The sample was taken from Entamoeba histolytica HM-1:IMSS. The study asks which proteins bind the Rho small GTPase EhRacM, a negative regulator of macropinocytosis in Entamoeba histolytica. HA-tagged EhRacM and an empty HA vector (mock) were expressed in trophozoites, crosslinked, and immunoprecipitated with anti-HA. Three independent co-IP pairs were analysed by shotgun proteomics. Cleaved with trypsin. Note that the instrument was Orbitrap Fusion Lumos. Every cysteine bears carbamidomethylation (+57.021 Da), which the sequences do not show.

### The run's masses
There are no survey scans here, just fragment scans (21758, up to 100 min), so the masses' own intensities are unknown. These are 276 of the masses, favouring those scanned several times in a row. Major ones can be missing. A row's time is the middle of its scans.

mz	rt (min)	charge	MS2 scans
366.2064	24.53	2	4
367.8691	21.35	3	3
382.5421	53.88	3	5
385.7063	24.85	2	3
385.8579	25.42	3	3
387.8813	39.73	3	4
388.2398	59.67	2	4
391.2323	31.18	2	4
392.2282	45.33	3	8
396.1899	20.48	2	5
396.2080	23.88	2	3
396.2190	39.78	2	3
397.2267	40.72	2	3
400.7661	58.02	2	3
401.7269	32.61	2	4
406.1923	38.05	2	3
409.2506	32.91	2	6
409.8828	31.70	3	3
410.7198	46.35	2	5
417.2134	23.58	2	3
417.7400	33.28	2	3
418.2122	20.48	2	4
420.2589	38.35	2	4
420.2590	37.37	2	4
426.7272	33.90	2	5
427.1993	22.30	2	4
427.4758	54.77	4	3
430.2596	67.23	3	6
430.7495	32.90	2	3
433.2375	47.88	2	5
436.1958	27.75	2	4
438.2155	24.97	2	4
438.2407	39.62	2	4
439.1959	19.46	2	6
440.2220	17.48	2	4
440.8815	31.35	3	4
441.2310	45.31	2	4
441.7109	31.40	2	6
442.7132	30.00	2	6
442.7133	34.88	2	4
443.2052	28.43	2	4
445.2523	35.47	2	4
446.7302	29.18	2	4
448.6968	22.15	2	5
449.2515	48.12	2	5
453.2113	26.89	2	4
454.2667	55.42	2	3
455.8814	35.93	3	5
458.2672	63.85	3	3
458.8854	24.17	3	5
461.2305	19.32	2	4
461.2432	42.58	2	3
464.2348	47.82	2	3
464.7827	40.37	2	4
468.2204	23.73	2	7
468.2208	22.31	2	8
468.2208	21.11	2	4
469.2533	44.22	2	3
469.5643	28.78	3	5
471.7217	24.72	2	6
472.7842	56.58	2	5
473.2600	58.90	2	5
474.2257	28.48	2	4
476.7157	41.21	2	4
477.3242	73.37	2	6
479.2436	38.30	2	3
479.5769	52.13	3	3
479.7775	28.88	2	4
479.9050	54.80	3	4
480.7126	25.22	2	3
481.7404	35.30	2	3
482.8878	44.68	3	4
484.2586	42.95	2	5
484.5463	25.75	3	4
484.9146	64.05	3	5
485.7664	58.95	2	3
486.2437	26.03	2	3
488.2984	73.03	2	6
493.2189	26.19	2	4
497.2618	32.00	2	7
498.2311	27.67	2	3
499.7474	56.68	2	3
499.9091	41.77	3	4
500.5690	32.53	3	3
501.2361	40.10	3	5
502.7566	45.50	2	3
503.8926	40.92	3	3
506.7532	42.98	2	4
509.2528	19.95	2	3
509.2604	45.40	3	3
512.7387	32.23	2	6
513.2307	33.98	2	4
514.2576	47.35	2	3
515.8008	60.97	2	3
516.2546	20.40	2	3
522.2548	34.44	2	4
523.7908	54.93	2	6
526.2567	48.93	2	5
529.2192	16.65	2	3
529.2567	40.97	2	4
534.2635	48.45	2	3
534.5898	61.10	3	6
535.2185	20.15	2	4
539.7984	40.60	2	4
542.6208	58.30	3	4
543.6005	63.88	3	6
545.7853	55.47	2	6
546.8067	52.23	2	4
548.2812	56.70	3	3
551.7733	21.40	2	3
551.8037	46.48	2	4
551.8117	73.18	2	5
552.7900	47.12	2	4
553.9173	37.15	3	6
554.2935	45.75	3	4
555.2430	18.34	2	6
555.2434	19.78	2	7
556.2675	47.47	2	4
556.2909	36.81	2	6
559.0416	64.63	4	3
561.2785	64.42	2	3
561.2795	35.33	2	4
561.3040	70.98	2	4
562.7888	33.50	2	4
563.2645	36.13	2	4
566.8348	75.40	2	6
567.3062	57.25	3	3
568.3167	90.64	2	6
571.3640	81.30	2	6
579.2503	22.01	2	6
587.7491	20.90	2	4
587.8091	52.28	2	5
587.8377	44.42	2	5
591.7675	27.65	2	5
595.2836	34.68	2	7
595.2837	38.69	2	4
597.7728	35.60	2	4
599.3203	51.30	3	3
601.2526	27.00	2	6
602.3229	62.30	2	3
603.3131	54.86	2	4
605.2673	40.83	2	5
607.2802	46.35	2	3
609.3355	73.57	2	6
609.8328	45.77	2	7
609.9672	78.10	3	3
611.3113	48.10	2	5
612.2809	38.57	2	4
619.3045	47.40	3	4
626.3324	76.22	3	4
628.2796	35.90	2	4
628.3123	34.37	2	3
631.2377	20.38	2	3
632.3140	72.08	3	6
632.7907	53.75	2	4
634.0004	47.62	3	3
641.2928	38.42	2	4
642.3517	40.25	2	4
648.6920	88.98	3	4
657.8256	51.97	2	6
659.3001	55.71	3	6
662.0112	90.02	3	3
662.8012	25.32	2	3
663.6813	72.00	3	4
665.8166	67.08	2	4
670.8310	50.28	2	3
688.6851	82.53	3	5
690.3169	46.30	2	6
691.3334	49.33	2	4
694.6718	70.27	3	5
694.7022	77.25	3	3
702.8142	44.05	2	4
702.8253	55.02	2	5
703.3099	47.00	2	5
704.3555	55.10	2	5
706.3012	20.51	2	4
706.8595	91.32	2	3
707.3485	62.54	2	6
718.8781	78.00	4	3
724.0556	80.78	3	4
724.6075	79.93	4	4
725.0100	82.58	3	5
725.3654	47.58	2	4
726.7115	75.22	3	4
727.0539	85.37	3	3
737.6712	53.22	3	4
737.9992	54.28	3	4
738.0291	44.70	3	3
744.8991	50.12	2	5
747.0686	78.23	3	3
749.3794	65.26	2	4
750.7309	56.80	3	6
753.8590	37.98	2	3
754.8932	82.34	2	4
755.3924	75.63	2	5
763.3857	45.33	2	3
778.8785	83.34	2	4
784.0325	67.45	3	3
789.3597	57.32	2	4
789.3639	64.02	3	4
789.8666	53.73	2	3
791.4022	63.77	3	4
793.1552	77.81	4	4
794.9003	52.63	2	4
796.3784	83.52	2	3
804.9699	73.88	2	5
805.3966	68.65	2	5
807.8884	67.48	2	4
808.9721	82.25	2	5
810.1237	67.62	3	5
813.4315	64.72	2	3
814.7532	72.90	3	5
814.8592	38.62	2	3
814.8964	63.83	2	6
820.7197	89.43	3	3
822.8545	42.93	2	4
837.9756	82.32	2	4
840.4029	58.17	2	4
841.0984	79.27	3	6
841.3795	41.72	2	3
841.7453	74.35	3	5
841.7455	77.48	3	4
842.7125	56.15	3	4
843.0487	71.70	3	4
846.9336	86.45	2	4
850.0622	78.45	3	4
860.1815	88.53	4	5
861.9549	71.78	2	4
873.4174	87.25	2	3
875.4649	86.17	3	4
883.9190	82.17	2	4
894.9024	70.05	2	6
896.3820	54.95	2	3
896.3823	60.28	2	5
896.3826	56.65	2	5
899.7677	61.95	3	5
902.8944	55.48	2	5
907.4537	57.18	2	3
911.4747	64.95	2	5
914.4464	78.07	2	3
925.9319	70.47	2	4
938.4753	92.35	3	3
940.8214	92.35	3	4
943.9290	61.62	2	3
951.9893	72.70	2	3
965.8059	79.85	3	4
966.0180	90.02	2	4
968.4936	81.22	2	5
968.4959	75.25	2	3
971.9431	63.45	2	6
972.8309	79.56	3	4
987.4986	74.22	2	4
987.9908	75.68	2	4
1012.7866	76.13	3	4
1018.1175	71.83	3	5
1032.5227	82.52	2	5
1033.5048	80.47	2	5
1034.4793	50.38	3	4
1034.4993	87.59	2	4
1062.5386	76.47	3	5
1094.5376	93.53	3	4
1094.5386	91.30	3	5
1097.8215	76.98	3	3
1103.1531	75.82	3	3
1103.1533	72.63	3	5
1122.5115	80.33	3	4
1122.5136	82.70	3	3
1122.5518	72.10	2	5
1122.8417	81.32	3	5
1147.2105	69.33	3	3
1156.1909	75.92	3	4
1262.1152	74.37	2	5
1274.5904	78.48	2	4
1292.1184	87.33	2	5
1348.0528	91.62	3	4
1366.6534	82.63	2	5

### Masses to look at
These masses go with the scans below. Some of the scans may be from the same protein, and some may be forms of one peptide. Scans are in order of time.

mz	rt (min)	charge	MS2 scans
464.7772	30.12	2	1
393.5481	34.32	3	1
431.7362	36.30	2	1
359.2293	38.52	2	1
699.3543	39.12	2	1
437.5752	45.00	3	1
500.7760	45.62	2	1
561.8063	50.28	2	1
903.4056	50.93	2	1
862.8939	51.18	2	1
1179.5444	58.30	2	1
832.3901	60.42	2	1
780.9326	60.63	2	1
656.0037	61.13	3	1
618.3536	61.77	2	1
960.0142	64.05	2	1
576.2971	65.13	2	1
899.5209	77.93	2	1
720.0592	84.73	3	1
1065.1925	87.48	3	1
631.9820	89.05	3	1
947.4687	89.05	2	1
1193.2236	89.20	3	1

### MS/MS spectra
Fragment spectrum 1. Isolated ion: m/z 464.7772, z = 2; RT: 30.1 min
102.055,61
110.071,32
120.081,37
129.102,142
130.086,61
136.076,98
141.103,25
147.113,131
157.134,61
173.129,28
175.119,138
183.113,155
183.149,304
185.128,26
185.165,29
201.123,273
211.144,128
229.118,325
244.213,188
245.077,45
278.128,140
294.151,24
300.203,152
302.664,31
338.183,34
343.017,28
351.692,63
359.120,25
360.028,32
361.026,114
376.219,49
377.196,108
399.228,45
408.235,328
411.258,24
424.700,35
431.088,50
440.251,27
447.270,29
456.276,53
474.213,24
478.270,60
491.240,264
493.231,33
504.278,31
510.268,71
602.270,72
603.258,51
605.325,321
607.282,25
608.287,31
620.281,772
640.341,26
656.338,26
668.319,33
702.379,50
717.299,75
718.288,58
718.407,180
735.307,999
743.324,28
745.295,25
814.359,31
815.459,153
Candidate: LPITQTQK [high, 99%]
Protein: Chorein, putative (EHI_067970, C4LTZ3)
Assigned peaks: 408.235: y7^2, 605.325: y5, 183.149: a2, 718.407: y6, 815.459: y7, 129.102: y1-H2O, 147.113: y1, 211.144: b2, 130.086: y1-NH3, 376.219: y3, 399.228: y7-H2O^2, 504.278: y4, 440.251: PITQ internal

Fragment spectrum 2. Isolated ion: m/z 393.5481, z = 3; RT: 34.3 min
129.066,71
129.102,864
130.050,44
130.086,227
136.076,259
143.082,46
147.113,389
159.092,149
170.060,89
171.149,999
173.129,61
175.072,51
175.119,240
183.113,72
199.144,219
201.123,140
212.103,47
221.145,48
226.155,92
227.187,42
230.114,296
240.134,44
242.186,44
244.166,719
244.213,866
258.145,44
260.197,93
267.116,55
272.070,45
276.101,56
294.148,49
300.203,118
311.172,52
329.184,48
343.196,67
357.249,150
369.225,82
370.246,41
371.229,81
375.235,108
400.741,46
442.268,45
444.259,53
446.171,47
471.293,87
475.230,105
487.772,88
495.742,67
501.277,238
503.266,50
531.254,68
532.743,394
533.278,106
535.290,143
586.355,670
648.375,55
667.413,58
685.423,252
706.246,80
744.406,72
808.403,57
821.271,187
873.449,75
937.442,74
Candidate: IKECIM[Oxidation]QLK [fairly high, 90%]
Protein: CYRIA/CYRIB Rac1 binding domain-containing protein (EHI_015300, C4M0W8)
Assigned peaks: 129.102: y1-H2O, 147.113: y1, 501.277: y8-CH4SO^2, 130.086: y1-NH3, 535.290: y4, 533.278: y8^2, 260.197: y2, 471.293: y4-CH4SO, 371.229: b3, 873.449: y7-CH4SO, 937.442: y7, 744.406: y6-CH4SO, 531.254: b4, 808.403: y6, 648.375: y5, 503.266: a4, 242.186: b2, 370.246: y3-H2O

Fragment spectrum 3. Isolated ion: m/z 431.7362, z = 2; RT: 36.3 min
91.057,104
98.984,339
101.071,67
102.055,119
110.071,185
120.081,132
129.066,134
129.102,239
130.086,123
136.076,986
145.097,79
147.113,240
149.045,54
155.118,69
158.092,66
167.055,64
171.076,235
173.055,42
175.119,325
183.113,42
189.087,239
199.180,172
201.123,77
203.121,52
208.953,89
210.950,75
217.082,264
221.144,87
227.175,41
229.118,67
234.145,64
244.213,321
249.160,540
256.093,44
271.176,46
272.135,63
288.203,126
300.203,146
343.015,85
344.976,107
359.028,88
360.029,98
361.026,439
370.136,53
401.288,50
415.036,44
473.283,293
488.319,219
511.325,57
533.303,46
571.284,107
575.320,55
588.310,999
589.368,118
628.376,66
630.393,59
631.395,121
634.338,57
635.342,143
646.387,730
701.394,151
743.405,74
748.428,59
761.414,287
Candidate: TDGTSLIR [high, 99%]
Protein: Chorein, putative (EHI_067970, C4LTZ3)
Assigned peaks: 646.387: y6, 175.119: y1, 761.414: y7, 217.082: b2, 189.087: a2, 488.319: y4, 288.203: y2, 589.368: y5, 743.405: y7-H2O, 628.376: y6-H2O, 158.092: y1-NH3, 401.288: y3, 271.176: y2-NH3, 256.093: b3-H2O

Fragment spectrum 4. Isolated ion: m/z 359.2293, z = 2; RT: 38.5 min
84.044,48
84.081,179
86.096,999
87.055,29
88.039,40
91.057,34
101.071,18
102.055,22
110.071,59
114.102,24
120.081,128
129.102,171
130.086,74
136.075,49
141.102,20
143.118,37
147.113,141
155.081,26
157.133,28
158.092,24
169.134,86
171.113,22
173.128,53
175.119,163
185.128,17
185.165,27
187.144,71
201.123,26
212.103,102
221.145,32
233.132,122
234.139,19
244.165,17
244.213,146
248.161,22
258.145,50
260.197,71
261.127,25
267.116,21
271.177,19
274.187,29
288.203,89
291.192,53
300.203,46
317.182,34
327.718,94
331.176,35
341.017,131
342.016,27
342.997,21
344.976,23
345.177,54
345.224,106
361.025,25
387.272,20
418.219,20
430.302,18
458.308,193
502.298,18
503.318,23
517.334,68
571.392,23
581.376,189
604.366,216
Candidate: ISSGLLK [fairly high, 90%]
Protein: Uncharacterized protein (EHI_118710, B1N329)
Assigned peaks: 86.096: immonium L/I, 604.366: y6, 84.081: immonium K-NH3, 129.102: y1-H2O, 147.113: y1, 130.086: y1-NH3, 260.197: y2, 517.334: y5, 345.177: b4, 173.128: a2, 258.145: SGL internal, 317.182: a4, 201.123: b2, 430.302: y4

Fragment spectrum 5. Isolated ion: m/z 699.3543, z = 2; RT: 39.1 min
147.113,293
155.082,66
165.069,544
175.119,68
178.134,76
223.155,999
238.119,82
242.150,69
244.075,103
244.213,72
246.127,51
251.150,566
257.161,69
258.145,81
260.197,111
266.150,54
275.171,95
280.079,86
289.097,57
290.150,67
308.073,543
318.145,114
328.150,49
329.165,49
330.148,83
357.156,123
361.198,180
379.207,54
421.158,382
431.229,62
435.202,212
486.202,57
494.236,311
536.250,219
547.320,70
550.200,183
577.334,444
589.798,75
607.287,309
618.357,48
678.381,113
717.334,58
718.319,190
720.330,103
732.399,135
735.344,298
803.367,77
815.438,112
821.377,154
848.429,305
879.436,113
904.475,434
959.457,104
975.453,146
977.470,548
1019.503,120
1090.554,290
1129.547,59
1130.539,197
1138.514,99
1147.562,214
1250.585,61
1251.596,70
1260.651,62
Candidate: HIQDPETPGYIK [high, 99%]
Protein: CYRIA/CYRIB Rac1 binding domain-containing protein (EHI_015300, C4M0W8)
Assigned peaks: 223.155: a2, 251.150: b2, 577.334: y5, 904.475: y8, 494.236: b4, 147.113: y1, 1147.562: y10, 1130.539: y10-NH3, 361.198: b3-H2O, 821.377: b7, 975.453: b9, 1019.503: y9, 318.145: PGY internal, 678.381: y6, 260.197: y2, 720.330: b6, 1138.514: b10, 803.367: b7-H2O, 1251.596: b11, 242.150: IQ internal, 155.082: PG internal, 1260.651: y11, 431.229: PGYI internal, 1129.547: y10-H2O, 379.207: b3, 328.150: PET internal
Likely also present: M[Oxidation]CIEIQATCQK [z=2] - 275.171: y2, 308.073: b2, 421.158: b3, 435.202: y3, 536.250: y4, 550.200: b4, 607.287: y5, 735.344: y6, 848.429: y7, 977.470: y8, 1090.554: y9, 1250.585: y10

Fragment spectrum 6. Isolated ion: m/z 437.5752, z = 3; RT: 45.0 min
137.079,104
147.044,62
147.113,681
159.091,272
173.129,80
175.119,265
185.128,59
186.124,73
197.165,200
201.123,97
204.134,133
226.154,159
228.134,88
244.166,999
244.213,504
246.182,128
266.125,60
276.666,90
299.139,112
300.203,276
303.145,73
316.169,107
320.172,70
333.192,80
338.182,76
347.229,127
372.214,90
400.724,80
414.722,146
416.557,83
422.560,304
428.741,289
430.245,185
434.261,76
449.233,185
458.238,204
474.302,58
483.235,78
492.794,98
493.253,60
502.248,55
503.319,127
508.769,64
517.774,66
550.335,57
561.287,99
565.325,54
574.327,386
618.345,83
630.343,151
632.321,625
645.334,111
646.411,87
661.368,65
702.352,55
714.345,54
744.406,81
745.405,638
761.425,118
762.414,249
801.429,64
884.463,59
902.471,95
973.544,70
Candidate: YYRPIDGVTVK [high, 99%]
Protein: Chorein, putative (EHI_067970, C4LTZ3)
Assigned peaks: 147.113: y1, 574.327: y10^2, 246.182: y2, 347.229: y3, 503.319: y5, 299.139: a2, 492.794: y9^2, 618.345: y6, 483.235: b3, 338.182: b5-H2O^2, 565.325: y10-H2O^2
Likely also present: KLAMWPK [z=2] - 244.166: y2, 430.245: y3, 561.287: y4, 630.343: b5, 632.321: y5, 745.405: y6

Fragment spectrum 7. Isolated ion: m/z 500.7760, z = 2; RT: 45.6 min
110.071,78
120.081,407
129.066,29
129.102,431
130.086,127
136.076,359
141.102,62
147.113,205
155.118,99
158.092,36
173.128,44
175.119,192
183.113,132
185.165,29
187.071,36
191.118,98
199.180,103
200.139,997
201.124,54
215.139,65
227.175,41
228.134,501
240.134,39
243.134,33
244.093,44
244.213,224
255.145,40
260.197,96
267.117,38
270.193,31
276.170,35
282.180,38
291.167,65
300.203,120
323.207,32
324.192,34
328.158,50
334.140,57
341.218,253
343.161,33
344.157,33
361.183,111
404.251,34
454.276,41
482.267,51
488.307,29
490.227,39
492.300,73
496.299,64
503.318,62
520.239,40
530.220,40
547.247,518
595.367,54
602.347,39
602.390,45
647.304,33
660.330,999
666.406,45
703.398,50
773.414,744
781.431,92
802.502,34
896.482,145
Candidate: NLIIGEGER [high, 99%]
Protein: Chorein, putative (EHI_067970, C4LTZ3)
Assigned peaks: 660.330: y6, 200.139: a2, 773.414: y7, 547.247: y5, 228.134: b2, 341.218: b3, 175.119: y1, 361.183: y3, 199.180: LI-CO internal, 244.093: GEG internal, 227.175: LI internal, 530.220: y5-NH3, 490.227: y4, 187.071: GE internal, 158.092: y1-NH3, 324.192: b3-NH3, 344.157: y3-NH3, 323.207: b3-H2O
Likely also present: AFDAVAHLR [z=2] - 334.140: b3, 496.299: y4, 595.367: y5, 666.406: y6, 781.431: y7

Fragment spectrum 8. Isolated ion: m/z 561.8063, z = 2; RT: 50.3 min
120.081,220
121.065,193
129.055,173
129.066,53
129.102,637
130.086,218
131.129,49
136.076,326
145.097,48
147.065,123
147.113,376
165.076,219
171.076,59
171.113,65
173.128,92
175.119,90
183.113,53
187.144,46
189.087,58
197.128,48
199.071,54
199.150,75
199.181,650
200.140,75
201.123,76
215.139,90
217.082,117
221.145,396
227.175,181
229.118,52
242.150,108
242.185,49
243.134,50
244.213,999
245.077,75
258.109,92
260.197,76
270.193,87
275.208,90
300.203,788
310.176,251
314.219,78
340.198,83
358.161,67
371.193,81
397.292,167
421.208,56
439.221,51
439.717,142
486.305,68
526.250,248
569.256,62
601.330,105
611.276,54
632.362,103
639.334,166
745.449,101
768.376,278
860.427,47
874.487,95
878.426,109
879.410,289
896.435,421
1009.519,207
Candidate: ILQEISEYK [high, 99%]
Protein: CYRIA/CYRIB Rac1 binding domain-containing protein (EHI_015300, C4M0W8)
Assigned peaks: 199.181: a2, 129.102: y1-H2O, 896.435: y7, 147.113: y1, 136.076: immonium Y, 879.410: y7-NH3, 768.376: y6, 310.176: y2, 526.250: y4, 130.086: y1-NH3, 1009.519: y8, 227.175: b2, 639.334: y5, 439.717: y7-H2O^2, 878.426: y7-H2O, 371.193: LQE internal, 421.208: y3-H2O, 439.221: y3

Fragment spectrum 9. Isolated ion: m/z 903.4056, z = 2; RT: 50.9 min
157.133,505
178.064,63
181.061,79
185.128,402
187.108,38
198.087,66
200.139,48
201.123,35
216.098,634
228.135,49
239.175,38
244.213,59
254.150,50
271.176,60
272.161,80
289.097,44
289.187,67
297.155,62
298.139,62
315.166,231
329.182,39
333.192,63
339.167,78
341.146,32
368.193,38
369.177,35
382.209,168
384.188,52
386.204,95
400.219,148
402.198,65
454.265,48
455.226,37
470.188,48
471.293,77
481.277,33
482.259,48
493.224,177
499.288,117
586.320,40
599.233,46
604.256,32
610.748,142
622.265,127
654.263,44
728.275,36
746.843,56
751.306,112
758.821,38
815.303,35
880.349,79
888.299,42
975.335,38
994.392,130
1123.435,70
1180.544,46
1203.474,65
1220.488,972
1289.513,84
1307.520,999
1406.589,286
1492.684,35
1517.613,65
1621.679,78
Candidate: AISQVSPENEEECWK [high, 99%]
Protein: CYRIA/CYRIB Rac1 binding domain-containing protein (EHI_015300, C4M0W8)
Assigned peaks: 1307.520: y10, 1220.488: y9, 216.098: SQ internal, 157.133: a2, 185.128: b2, 1406.589: y11, 315.166: SQV internal, 493.224: y3, 382.209: b4-H2O, 400.219: b4, 610.748: y9^2, 994.392: y7, 622.265: y4, 499.288: b5, 751.306: y5, 1289.513: y10-H2O, 272.161: b3, 880.349: y6, 1621.679: y13, 471.293: a5, 1123.435: y8, 198.087: SQ-H2O internal, 402.198: SQVS internal, 1517.613: y12-NH3, 333.192: y2, 297.155: SQV-H2O internal, 254.150: b3-H2O, 228.135: QV internal, 470.188: PENE internal, 482.259: b5-NH3, 200.139: QV-CO internal, 599.233: PENEE internal, 654.263: y10^2, 586.320: b6, 329.182: ISQ internal, 187.108: VS internal, 758.821: y12-H2O^2, 728.275: PENEEE internal, 201.123: IS internal, 481.277: b5-H2O, 604.256: y4-H2O, 341.146: PEN internal

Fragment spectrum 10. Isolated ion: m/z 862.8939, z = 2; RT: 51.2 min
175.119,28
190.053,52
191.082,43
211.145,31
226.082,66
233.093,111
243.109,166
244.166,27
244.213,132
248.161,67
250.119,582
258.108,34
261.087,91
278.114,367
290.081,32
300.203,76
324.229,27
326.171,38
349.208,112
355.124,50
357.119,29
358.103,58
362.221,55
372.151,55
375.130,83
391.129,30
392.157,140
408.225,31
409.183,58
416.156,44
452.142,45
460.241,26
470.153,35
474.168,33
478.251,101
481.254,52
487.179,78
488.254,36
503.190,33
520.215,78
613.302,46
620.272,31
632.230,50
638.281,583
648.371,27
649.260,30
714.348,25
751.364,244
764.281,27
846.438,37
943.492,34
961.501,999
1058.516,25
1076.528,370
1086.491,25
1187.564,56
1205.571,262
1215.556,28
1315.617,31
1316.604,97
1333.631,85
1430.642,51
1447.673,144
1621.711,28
Candidate: NYNQEDPLICETTK [high, 99%]
Protein: CYRIA/CYRIB Rac1 binding domain-containing protein (EHI_015300, C4M0W8)
Assigned peaks: 961.501: y8, 638.281: y5, 250.119: a2, 1076.528: y9, 278.114: b2, 1205.571: y10, 751.364: y6, 243.109: NQ internal, 1447.673: y12, 392.157: b3, 349.208: y3, 478.251: y4, 1316.604: y11-NH3, 261.087: b2-NH3, 1333.631: y11, 375.130: b3-NH3, 520.215: b4, 487.179: NQED internal, 248.161: y2, 1187.564: y10-H2O, 372.151: NQE internal, 481.254: y8^2, 1430.642: y12-NH3, 632.230: b5-NH3, 613.302: PLICE internal, 326.171: DPL internal, 846.438: y7-H2O, 943.492: y8-H2O, 258.108: QE internal, 503.190: b4-NH3, 290.081: CE internal, 620.272: y5-H2O, 211.145: PL internal, 1315.617: y11-H2O, 391.129: CET internal, 649.260: b5, 324.229: PLI internal, 764.281: b6, 460.241: y4-H2O, 1058.516: y9-H2O, 714.348: PLICET internal

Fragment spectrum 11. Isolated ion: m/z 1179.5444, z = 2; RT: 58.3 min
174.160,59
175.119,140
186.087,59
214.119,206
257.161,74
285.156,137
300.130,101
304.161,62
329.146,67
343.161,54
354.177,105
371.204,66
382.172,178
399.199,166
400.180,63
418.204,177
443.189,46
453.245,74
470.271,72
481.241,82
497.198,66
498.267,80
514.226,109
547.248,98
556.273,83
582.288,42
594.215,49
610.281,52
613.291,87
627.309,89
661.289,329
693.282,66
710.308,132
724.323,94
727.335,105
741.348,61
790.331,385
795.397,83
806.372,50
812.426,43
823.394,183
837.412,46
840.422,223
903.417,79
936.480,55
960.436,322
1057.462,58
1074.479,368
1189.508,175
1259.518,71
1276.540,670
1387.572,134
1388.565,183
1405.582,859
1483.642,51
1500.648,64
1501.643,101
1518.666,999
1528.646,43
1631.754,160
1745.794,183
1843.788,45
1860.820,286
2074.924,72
Candidate: VNAGGVDNIIESDNGIENENER [high, 99%]
Protein: Chorein, putative (EHI_067970, C4LTZ3)
Assigned peaks: 1518.666: y13, 1405.582: y12, 1276.540: y11, 790.331: y6, 1074.479: y9, 661.289: y5, 960.436: y8, 1860.820: y16, 840.422: b9, 214.119: b2, 823.394: b9-NH3, 1388.565: y12-NH3, 1745.794: y15, 382.172: b5-NH3, 418.204: y3, 1189.508: y10, 399.199: b5, 1631.754: y14, 175.119: y1, 285.156: b3, 1387.572: y12-H2O, 710.308: b8-NH3, 727.335: b8, 300.130: NAGG internal, 1501.643: y13-NH3, 547.248: y4, 613.291: b7, 481.241: b6-NH3, 498.267: b6, 903.417: y7, 257.161: a3, 470.271: a6, 1259.518: y11-NH3, 329.146: VDN internal, 371.204: a5, 1500.648: y13-H2O, 400.180: DNGI internal, 304.161: y2, 186.087: NA internal, 1057.462: y9-NH3, 936.480: b10-NH3, 343.161: DNI internal, 1843.788: y16-NH3, 812.426: a9

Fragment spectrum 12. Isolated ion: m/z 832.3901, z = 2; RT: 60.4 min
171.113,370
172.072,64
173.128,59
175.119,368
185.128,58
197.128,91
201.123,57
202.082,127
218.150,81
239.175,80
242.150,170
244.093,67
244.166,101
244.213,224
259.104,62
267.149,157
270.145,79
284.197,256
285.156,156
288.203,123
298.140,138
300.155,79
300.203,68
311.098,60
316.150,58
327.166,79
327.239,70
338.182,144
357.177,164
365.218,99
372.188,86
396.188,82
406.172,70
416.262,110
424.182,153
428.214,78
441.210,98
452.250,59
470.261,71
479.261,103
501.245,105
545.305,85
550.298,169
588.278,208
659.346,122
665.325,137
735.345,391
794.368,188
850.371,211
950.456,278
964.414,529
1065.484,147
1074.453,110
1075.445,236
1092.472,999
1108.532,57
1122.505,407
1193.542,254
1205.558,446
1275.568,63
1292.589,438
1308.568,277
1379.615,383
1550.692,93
Candidate: LGNSSIQNDFSYYR [high, 99%]
Protein: CYRIA/CYRIB Rac1 binding domain-containing protein (EHI_015300, C4M0W8)
Assigned peaks: 1092.472: y8, 964.414: y7, 1205.558: y9, 1292.589: y10, 735.345: y5, 1379.615: y11, 171.113: b2, 175.119: y1, 1075.445: y8-NH3, 850.371: y6, 588.278: y4, 242.150: IQ internal, 285.156: b3, 338.182: y2, 202.082: NS internal, 501.245: y3, 441.210: b5-H2O, 1550.692: y13, 372.188: b4, 172.072: GN internal, 1275.568: y10-NH3, 259.104: GNS internal, 173.128: SI-CO internal, 201.123: SI internal
Likely also present: IGLADAGDGVEDANFAK [z=2] - 218.150: y2, 284.197: b3, 365.218: y3, 470.261: b5, 479.261: y4, 550.298: y5, 665.325: y6, 794.368: y7, 950.456: y9, 1065.484: y10, 1122.505: y11, 1193.542: y12, 1308.568: y13

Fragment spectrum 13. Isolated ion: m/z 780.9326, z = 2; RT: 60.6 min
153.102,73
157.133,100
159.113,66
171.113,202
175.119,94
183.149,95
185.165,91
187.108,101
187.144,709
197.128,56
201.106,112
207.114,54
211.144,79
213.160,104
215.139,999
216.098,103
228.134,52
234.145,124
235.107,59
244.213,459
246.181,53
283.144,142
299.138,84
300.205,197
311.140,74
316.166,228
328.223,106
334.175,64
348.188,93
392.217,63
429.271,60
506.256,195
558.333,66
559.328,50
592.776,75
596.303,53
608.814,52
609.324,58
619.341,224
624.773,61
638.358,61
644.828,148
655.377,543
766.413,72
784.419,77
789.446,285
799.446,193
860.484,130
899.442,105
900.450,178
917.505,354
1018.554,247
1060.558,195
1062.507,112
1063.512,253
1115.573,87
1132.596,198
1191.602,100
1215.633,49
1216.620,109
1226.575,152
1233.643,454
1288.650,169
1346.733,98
Candidate: TLITNTGAGILNSASK [high, 99%]
Protein: Chorein, putative (EHI_067970, C4LTZ3)
Assigned peaks: 215.139: b2, 187.144: a2, 1233.643: y13, 917.505: y10, 789.446: y8, 1018.554: y11, 619.341: y6, 171.113: GI internal, 1132.596: y12, 506.256: y5, 860.484: y9, 234.145: y2, 1216.620: y13-NH3, 328.223: b3, 216.098: TN internal, 1346.733: y14, 1115.573: y12-NH3, 392.217: y4, 429.271: b4, 197.128: b2-H2O, 228.134: LN internal, 608.814: y13-NH3^2, 1215.633: y13-H2O
Likely also present: VSFYYDEPPINSK [z=2] - 187.108: b2, 334.175: b3, 348.188: y3, 655.377: y6, 784.419: y7, 899.442: y8, 1062.507: y9

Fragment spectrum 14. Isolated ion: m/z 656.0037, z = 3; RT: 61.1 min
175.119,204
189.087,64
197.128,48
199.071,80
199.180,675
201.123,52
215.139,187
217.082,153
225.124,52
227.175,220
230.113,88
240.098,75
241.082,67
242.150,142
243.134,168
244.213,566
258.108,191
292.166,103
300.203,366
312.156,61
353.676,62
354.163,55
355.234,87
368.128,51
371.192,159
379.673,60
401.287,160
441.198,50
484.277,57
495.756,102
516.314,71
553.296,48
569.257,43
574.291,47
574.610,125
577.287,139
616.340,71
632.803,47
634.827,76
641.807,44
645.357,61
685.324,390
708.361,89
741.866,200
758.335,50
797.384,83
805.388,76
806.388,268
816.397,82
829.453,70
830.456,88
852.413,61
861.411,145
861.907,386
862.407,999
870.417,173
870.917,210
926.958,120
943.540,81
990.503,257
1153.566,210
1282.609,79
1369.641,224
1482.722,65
Compared with scan 8, the neutral mass is about 843.39 Da heavier. Recurring here: scan 8's b2. Shifted by that mass: that scan's y1 to 990.503 (y8 here), y2 to 1153.566 (y9 here), y3 to 1282.609 (y10 here), y4 to 1369.641 (y11 here), y5 to 1482.722 (y12 here).
Candidate: ILQEISEYKGCEDLIR [high, 99%]
Protein: CYRIA/CYRIB Rac1 binding domain-containing protein (EHI_015300, C4M0W8)
Assigned peaks: 862.407: y7, 199.180: a2, 685.324: y11^2, 861.907: y14-NH3^2, 806.388: y13^2, 990.503: y8, 1369.641: y11, 227.175: b2, 1153.566: y9, 870.917: y14^2 iso1, 175.119: y1, 741.866: y12^2, 258.108: QE internal, 215.139: EI-CO internal, 870.417: y14^2, 243.134: EI internal, 401.287: y3, 371.192: LQE internal, 217.082: SE internal, 861.411: y14-H2O^2, 242.150: LQ internal, 577.287: y9^2, 926.958: y15^2, 292.166: YK internal, 495.756: y8^2, 230.113: QE-CO internal, 355.234: b3, 797.384: y13-H2O^2, 199.071: SE-H2O internal, 1282.609: y10, 805.388: y6, 240.098: QE-H2O internal, 516.314: y4, 1482.722: y12, 189.087: SE-CO internal, 645.357: y5, 484.277: b4, 201.123: IS internal, 225.124: EI-H2O internal, 632.803: y10-H2O^2, 641.807: y10^2

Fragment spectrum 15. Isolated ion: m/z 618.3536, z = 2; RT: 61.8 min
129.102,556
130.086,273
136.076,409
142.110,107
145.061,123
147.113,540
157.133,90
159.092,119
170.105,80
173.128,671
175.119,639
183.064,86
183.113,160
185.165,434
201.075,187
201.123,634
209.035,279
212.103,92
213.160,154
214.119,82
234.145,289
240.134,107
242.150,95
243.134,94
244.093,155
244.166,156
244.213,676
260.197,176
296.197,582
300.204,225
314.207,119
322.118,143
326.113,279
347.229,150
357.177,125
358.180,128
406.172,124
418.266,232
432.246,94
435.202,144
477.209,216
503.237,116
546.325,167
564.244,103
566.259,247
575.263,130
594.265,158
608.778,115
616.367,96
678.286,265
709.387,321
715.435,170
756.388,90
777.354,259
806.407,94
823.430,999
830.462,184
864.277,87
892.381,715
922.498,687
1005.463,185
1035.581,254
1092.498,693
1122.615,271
Candidate: LSLVNYQALSK [high, 99%]
Protein: CYRIA/CYRIB Rac1 binding domain-containing protein (EHI_015300, C4M0W8)
Assigned peaks: 823.430: y7, 922.498: y8, 173.128: a2, 201.123: b2, 296.197: b3-H2O, 129.102: y1-H2O, 147.113: y1, 185.165: LV-CO internal, 136.076: immonium Y, 709.387: y6, 234.145: y2, 130.086: y1-NH3, 1122.615: y10, 1035.581: y9, 418.266: y4, 477.209: NYQA internal, 546.325: y5, 183.113: b2-H2O, 213.160: LV internal, 347.229: y3, 406.172: NYQ internal, 314.207: b3, 806.407: y7-NH3, 214.119: VN internal

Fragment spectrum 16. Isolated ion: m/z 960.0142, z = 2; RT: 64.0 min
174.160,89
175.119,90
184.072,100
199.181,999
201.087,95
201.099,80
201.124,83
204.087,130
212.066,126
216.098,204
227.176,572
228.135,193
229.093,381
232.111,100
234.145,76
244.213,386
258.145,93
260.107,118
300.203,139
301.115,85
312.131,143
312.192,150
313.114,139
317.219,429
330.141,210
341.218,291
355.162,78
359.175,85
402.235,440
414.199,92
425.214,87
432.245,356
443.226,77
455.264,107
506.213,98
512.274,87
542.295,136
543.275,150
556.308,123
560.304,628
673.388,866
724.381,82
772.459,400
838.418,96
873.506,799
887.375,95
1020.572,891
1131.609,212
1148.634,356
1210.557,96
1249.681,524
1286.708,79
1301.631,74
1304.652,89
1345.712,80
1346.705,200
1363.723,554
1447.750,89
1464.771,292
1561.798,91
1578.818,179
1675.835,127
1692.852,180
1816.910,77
Candidate: IINNTNTQFTVIQDGIK [high, 99%]
Protein: Chorein, putative (EHI_067970, C4LTZ3)
Assigned peaks: 199.181: a2, 1020.572: y9, 673.388: y6, 873.506: y8, 560.304: y5, 227.176: b2, 1363.723: y12, 1249.681: y11, 317.219: y3, 772.459: y7, 229.093: NN internal, 432.245: y4, 1148.634: y10, 1464.771: y13, 341.218: b3, 1131.609: y10-NH3, 330.141: NNT internal, 216.098: NT internal, 1346.705: y12-NH3, 228.135: IN internal, 1692.852: y15, 1578.818: y14, 543.275: y5-NH3, 312.131: NNT-H2O internal, 542.295: y5-H2O, 1675.835: y15-NH3, 556.308: b5, 455.264: b4, 838.418: y15-NH3^2, 414.199: IQDG internal, 1561.798: y14-NH3, 1447.750: y13-NH3, 301.115: QDG internal, 201.124: TV internal, 724.381: y13-NH3^2, 201.099: NN-CO internal, 1345.712: y12-H2O, 443.226: INNT internal

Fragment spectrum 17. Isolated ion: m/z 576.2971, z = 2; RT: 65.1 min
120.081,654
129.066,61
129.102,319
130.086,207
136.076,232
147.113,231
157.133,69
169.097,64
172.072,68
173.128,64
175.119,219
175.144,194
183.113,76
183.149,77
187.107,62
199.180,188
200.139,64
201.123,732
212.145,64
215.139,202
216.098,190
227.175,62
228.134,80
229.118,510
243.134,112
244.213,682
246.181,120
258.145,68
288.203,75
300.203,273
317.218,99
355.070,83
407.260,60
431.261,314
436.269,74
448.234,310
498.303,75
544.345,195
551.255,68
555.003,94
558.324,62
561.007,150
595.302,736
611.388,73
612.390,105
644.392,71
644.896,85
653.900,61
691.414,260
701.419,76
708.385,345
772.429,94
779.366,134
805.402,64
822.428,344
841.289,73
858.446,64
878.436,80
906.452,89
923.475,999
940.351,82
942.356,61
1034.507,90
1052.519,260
Candidate: VETNLFCLR [high, 99%]
Protein: CYRIA/CYRIB Rac1 binding domain-containing protein (EHI_015300, C4M0W8)
Assigned peaks: 923.475: y7, 595.302: y4, 201.123: a2, 120.081: immonium F, 229.118: b2, 708.385: y5, 822.428: y6, 448.234: y3, 1052.519: y8, 175.119: y1, 216.098: TN internal, 1034.507: y8-H2O, 906.452: y7-NH3, 228.134: NL internal, 288.203: y2, 200.139: NL-CO internal, 805.402: y6-NH3

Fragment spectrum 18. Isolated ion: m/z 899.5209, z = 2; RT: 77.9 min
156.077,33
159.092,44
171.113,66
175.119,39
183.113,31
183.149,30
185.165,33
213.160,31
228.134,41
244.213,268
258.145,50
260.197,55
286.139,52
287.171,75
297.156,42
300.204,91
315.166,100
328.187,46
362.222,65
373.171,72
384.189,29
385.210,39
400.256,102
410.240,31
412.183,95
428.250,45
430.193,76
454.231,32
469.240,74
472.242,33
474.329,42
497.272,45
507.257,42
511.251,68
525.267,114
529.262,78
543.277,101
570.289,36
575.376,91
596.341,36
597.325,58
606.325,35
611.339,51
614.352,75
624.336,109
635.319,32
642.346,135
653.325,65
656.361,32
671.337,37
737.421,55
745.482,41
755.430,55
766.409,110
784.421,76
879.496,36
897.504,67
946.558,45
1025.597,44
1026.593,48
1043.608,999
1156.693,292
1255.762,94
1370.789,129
Candidate: LGSGLDVLPSNGITTIIK [high, 99%]
Protein: Chorein, putative (EHI_067970, C4LTZ3)
Assigned peaks: 1043.608: y10, 1156.693: y11, 642.346: b7, 1370.789: y13, 525.267: b6-H2O, 624.336: b7-H2O, 400.256: a5, 543.277: b6, 315.166: b4, 1255.762: y12, 575.376: y5, 614.352: a7, 287.171: a4, 469.240: PSNGI internal, 373.171: SGLD internal, 171.113: b2, 260.197: y2, 737.421: b8-H2O, 755.430: b8, 286.139: GLD internal, 258.145: b3, 1026.593: y10-H2O iso1, 328.187: LDV internal, 946.558: y9, 428.250: b5, 1025.597: y10-H2O, 297.156: b4-H2O, 474.329: y4, 745.482: y7, 385.210: GLDV internal, 570.289: PSNGIT internal, 185.165: VL-CO internal, 410.240: b5-H2O, 213.160: VL internal

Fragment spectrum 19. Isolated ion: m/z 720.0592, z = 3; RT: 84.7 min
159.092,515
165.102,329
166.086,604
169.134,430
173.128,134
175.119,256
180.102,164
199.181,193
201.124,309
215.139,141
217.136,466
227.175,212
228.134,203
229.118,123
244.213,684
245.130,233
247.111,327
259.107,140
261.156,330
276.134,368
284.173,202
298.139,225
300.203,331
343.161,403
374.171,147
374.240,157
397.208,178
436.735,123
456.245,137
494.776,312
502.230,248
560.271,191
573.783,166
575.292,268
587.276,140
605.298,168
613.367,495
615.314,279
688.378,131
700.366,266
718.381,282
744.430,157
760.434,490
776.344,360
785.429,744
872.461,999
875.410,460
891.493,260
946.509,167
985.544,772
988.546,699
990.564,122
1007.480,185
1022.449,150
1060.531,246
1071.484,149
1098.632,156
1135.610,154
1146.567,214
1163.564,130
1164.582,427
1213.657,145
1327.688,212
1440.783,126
Candidate: VM[Oxidation]TGSIILNDIISPLGSFHK [high, 99%]
Protein: CYRIA/CYRIB Rac1 binding domain-containing protein (EHI_015300, C4M0W8)
Assigned peaks: 872.461: y8, 985.544: y9, 785.429: y7, 343.161: LND internal, 247.111: b2, 718.381: b7, 575.292: y5, 700.366: b7-H2O, 1060.531: b10, 1327.688: y12, 284.173: y2, 605.298: b6, 1098.632: y10, 1213.657: y11, 456.245: ILND internal, 688.378: y6, 1440.783: y13, 436.735: y8^2

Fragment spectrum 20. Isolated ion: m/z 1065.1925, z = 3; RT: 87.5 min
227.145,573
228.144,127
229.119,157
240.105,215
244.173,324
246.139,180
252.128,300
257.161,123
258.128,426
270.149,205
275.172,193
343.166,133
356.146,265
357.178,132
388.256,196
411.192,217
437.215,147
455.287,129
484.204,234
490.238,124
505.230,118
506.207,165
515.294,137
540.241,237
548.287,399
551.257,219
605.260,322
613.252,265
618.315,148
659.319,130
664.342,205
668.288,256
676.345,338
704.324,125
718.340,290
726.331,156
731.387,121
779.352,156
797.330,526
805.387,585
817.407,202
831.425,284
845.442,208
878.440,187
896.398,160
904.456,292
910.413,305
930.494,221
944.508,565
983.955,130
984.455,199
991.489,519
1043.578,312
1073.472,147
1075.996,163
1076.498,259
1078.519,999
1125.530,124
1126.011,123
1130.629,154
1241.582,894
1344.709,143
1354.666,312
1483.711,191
Candidate: IIIDFENVVPSPEEQELYSSVEQCLQK [high, 99%]
Protein: CYRIA/CYRIB Rac1 binding domain-containing protein (EHI_015300, C4M0W8)
Assigned peaks: 1078.519: y9, 1241.582: y10, 805.387: y6, 944.508: b8, 991.489: y8, 548.287: y4, 676.345: y5, 1043.578: b9, 1354.666: y11, 904.456: y7, 356.146: PEE internal, 1076.498: y18^2 iso1, 668.288: PSPEEQ internal, 484.204: PEEQ internal, 845.442: b7, 984.455: y16^2 iso1, 388.256: y3, 275.172: y2, 1483.711: y12, 1075.996: y18^2, 229.119: ID internal, 726.331: PEEQEL internal, 357.178: VEQ internal, 983.955: y16^2, 659.319: y5-NH3, 455.287: b4, 1125.530: y19^2, 257.161: y2-H2O, 505.230: IDFE internal

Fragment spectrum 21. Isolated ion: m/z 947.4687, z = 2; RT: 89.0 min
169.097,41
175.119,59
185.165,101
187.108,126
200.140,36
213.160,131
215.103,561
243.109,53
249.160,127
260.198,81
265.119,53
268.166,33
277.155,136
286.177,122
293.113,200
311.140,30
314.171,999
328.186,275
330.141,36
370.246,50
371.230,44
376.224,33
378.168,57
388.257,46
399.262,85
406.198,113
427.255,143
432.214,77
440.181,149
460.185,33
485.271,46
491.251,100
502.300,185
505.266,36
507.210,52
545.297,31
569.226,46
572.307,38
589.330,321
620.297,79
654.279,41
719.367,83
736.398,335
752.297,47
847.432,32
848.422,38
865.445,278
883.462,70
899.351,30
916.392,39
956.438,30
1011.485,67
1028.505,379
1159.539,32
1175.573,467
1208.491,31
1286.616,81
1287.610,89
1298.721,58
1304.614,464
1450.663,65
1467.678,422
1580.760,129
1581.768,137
Candidate: VDVLYEFYEFSNQLK [high, 99%]
Protein: CYRIA/CYRIB Rac1 binding domain-containing protein (EHI_015300, C4M0W8)
Assigned peaks: 314.171: b3, 215.103: b2, 1175.573: y9, 1304.614: y10, 1467.678: y11, 1028.505: y8, 736.398: y6, 589.330: y5, 865.445: y7, 328.186: DVL internal, 293.113: YE internal, 502.300: y4, 440.181: YEF internal, 427.255: b4, 1581.768: y12 iso1, 277.155: LY internal, 213.160: VL internal, 1580.760: y12, 249.160: LY-CO internal, 187.108: a2, 286.177: a3, 406.198: LYE internal, 185.165: VL-CO internal, 491.251: DVLY internal, 1287.610: y10-H2O iso1, 399.262: a4, 719.367: b6, 260.198: y2, 1286.616: y10-H2O, 1011.485: b8-H2O, 1450.663: y11-NH3, 243.109: NQ internal, 265.119: YE-CO internal, 370.246: y3-H2O, 388.257: y3, 569.226: EFYE internal, 485.271: y4-NH3, 371.230: y3-NH3, 572.307: b5-H2O, 848.422: b7-H2O, 330.141: SNQ internal, 505.266: VLYE internal, 376.224: VLY internal, 847.432: y7-H2O, 311.140: FY internal

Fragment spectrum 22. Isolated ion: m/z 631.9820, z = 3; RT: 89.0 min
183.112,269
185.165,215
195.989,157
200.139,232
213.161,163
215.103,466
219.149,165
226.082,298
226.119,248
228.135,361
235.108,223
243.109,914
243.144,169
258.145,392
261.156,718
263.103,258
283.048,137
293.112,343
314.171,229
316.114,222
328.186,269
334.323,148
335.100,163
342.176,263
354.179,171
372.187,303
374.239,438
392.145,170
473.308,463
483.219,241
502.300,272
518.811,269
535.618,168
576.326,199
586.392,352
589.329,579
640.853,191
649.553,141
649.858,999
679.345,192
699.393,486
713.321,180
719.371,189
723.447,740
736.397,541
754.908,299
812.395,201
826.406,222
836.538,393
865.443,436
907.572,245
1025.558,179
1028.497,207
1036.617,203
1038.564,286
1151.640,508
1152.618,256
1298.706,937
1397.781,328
Same neutral mass as scan 21, at another charge and at about the same time. Shared peaks include that scan's b2, b3, b6, y4, y5, y6, y7 and y8.
Candidate: VDVLYEFYEFSNQLK [high, 98%]
Protein: CYRIA/CYRIB Rac1 binding domain-containing protein (EHI_015300, C4M0W8)
Assigned peaks: 589.329: y5, 736.397: y6, 215.103: b2, 865.443: y7, 502.300: y4, 314.171: b3, 1028.497: y8, 719.371: b6, 243.144: y4-NH3^2

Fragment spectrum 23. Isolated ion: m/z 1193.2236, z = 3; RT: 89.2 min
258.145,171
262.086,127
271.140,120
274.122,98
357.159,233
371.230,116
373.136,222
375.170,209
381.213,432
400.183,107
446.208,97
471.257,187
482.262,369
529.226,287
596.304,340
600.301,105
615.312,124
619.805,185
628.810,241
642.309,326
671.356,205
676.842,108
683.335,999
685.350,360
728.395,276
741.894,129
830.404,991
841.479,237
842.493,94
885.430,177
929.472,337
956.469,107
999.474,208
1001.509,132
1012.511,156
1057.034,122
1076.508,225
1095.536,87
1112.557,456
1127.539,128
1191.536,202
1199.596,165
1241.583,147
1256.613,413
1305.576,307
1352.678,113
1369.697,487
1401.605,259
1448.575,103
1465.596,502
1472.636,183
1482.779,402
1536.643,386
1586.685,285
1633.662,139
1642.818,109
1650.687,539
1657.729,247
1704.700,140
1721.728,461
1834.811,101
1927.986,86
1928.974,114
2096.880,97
Candidate: GVNEEIKDNISGLLCTLANACNDM[Oxidation]VFSNTFSK [high, 99%]
Protein: CYRIA/CYRIB Rac1 binding domain-containing protein (EHI_015300, C4M0W8)
Assigned peaks: 683.335: y6, 830.404: y7, 1650.687: y14, 1465.596: y12, 1369.697: b13, 1721.728: y15, 1112.557: b10, 381.213: y3, 1256.613: b12, 1482.779: b14, 1536.643: y13, 482.262: y4, 685.350: b13^2, 596.304: y5, 929.472: y8, 642.309: b6, 1305.576: y11, 529.226: b5, 1586.685: y14-CH4SO, 1401.605: y12-CH4SO, 1657.729: y15-CH4SO, 628.810: b12^2, 357.159: LCT-H2O internal, 1076.508: y9, 373.136: NEE internal, 375.170: LCT internal, 999.474: b9, 1191.536: y10, 471.257: IKDN internal, 619.805: b12-H2O^2, 885.430: b8, 258.145: ISG internal, 1199.596: b11, 1012.511: b19-H2O^2, 1241.583: y11-CH4SO, 1704.700: y15-NH3, 1633.662: y14-NH3, 741.894: b14^2, 1127.539: y10-CH4SO, 262.086: CT internal, 1057.034: b20^2, 271.140: b3, 371.230: EIK internal, 1928.974: b18 iso1, 1352.678: b13-NH3, 1642.818: b15, 676.842: b13-NH3^2, 400.183: b4, 600.301: b11^2, 1448.575: y12-NH3, 1834.811: y16, 274.122: LC internal, 446.208: CTLA internal, 1095.536: b10-NH3, 1927.986: b18

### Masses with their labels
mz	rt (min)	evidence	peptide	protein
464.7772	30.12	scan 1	LPITQTQK	Chorein, putative (C4LTZ3)
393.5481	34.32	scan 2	IKECIM[Oxidation]QLK	CYRIA/CYRIB Rac1 binding domain-containing protein (C4M0W8)
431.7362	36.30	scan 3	TDGTSLIR	Chorein, putative (C4LTZ3)
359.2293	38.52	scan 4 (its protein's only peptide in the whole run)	ISSGLLK	Uncharacterized protein (B1N329) (rests on one peptide)
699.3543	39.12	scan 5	HIQDPETPGYIK	CYRIA/CYRIB Rac1 binding domain-containing protein (C4M0W8)
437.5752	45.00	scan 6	YYRPIDGVTVK	Chorein, putative (C4LTZ3)
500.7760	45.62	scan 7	NLIIGEGER	Chorein, putative (C4LTZ3)
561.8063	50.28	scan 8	ILQEISEYK	CYRIA/CYRIB Rac1 binding domain-containing protein (C4M0W8)
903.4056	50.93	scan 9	AISQVSPENEEECWK	CYRIA/CYRIB Rac1 binding domain-containing protein (C4M0W8)
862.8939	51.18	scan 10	NYNQEDPLICETTK	CYRIA/CYRIB Rac1 binding domain-containing protein (C4M0W8)
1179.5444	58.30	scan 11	VNAGGVDNIIESDNGIENENER	Chorein, putative (C4LTZ3)
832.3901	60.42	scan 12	LGNSSIQNDFSYYR	CYRIA/CYRIB Rac1 binding domain-containing protein (C4M0W8)
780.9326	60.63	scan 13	TLITNTGAGILNSASK	Chorein, putative (C4LTZ3)
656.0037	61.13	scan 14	ILQEISEYKGCEDLIR	CYRIA/CYRIB Rac1 binding domain-containing protein (C4M0W8)
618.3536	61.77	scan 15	LSLVNYQALSK	CYRIA/CYRIB Rac1 binding domain-containing protein (C4M0W8)
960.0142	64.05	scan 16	IINNTNTQFTVIQDGIK	Chorein, putative (C4LTZ3)
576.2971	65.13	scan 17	VETNLFCLR	CYRIA/CYRIB Rac1 binding domain-containing protein (C4M0W8)
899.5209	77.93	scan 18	LGSGLDVLPSNGITTIIK	Chorein, putative (C4LTZ3)
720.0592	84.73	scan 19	VM[Oxidation]TGSIILNDIISPLGSFHK	CYRIA/CYRIB Rac1 binding domain-containing protein (C4M0W8)
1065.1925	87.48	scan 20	IIIDFENVVPSPEEQELYSSVEQCLQK	CYRIA/CYRIB Rac1 binding domain-containing protein (C4M0W8)
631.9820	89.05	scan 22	VDVLYEFYEFSNQLK	CYRIA/CYRIB Rac1 binding domain-containing protein (C4M0W8)
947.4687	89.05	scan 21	VDVLYEFYEFSNQLK	CYRIA/CYRIB Rac1 binding domain-containing protein (C4M0W8)
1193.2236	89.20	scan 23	GVNEEIKDNISGLLCTLANACNDM[Oxidation]VFSNTFSK	CYRIA/CYRIB Rac1 binding domain-containing protein (C4M0W8)

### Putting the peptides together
- Scans 1, 3, 6, 7, 11, 13, 16 and 18: 8 peptides of Chorein, putative (EHI_067970, C4LTZ3). These scans cover residues 2390-2411, 2418-2426, 2484-2500, 2542-2552, 2753-2770, 2869-2884, 3136-3143 and 3291-3298 of its 3346 residues.
- Scans 2, 5, 8, 9, 10, 12, 14, 15, 17, 19, 20, 21, 22 and 23: 13 peptides of CYRIA/CYRIB Rac1 binding domain-containing protein (EHI_015300, C4M0W8). These scans cover residues 17-43, 47-62, 64-78, 84-98, 115-125, 142-155, 204-264, 270-292 and 304-315 of its 319 residues.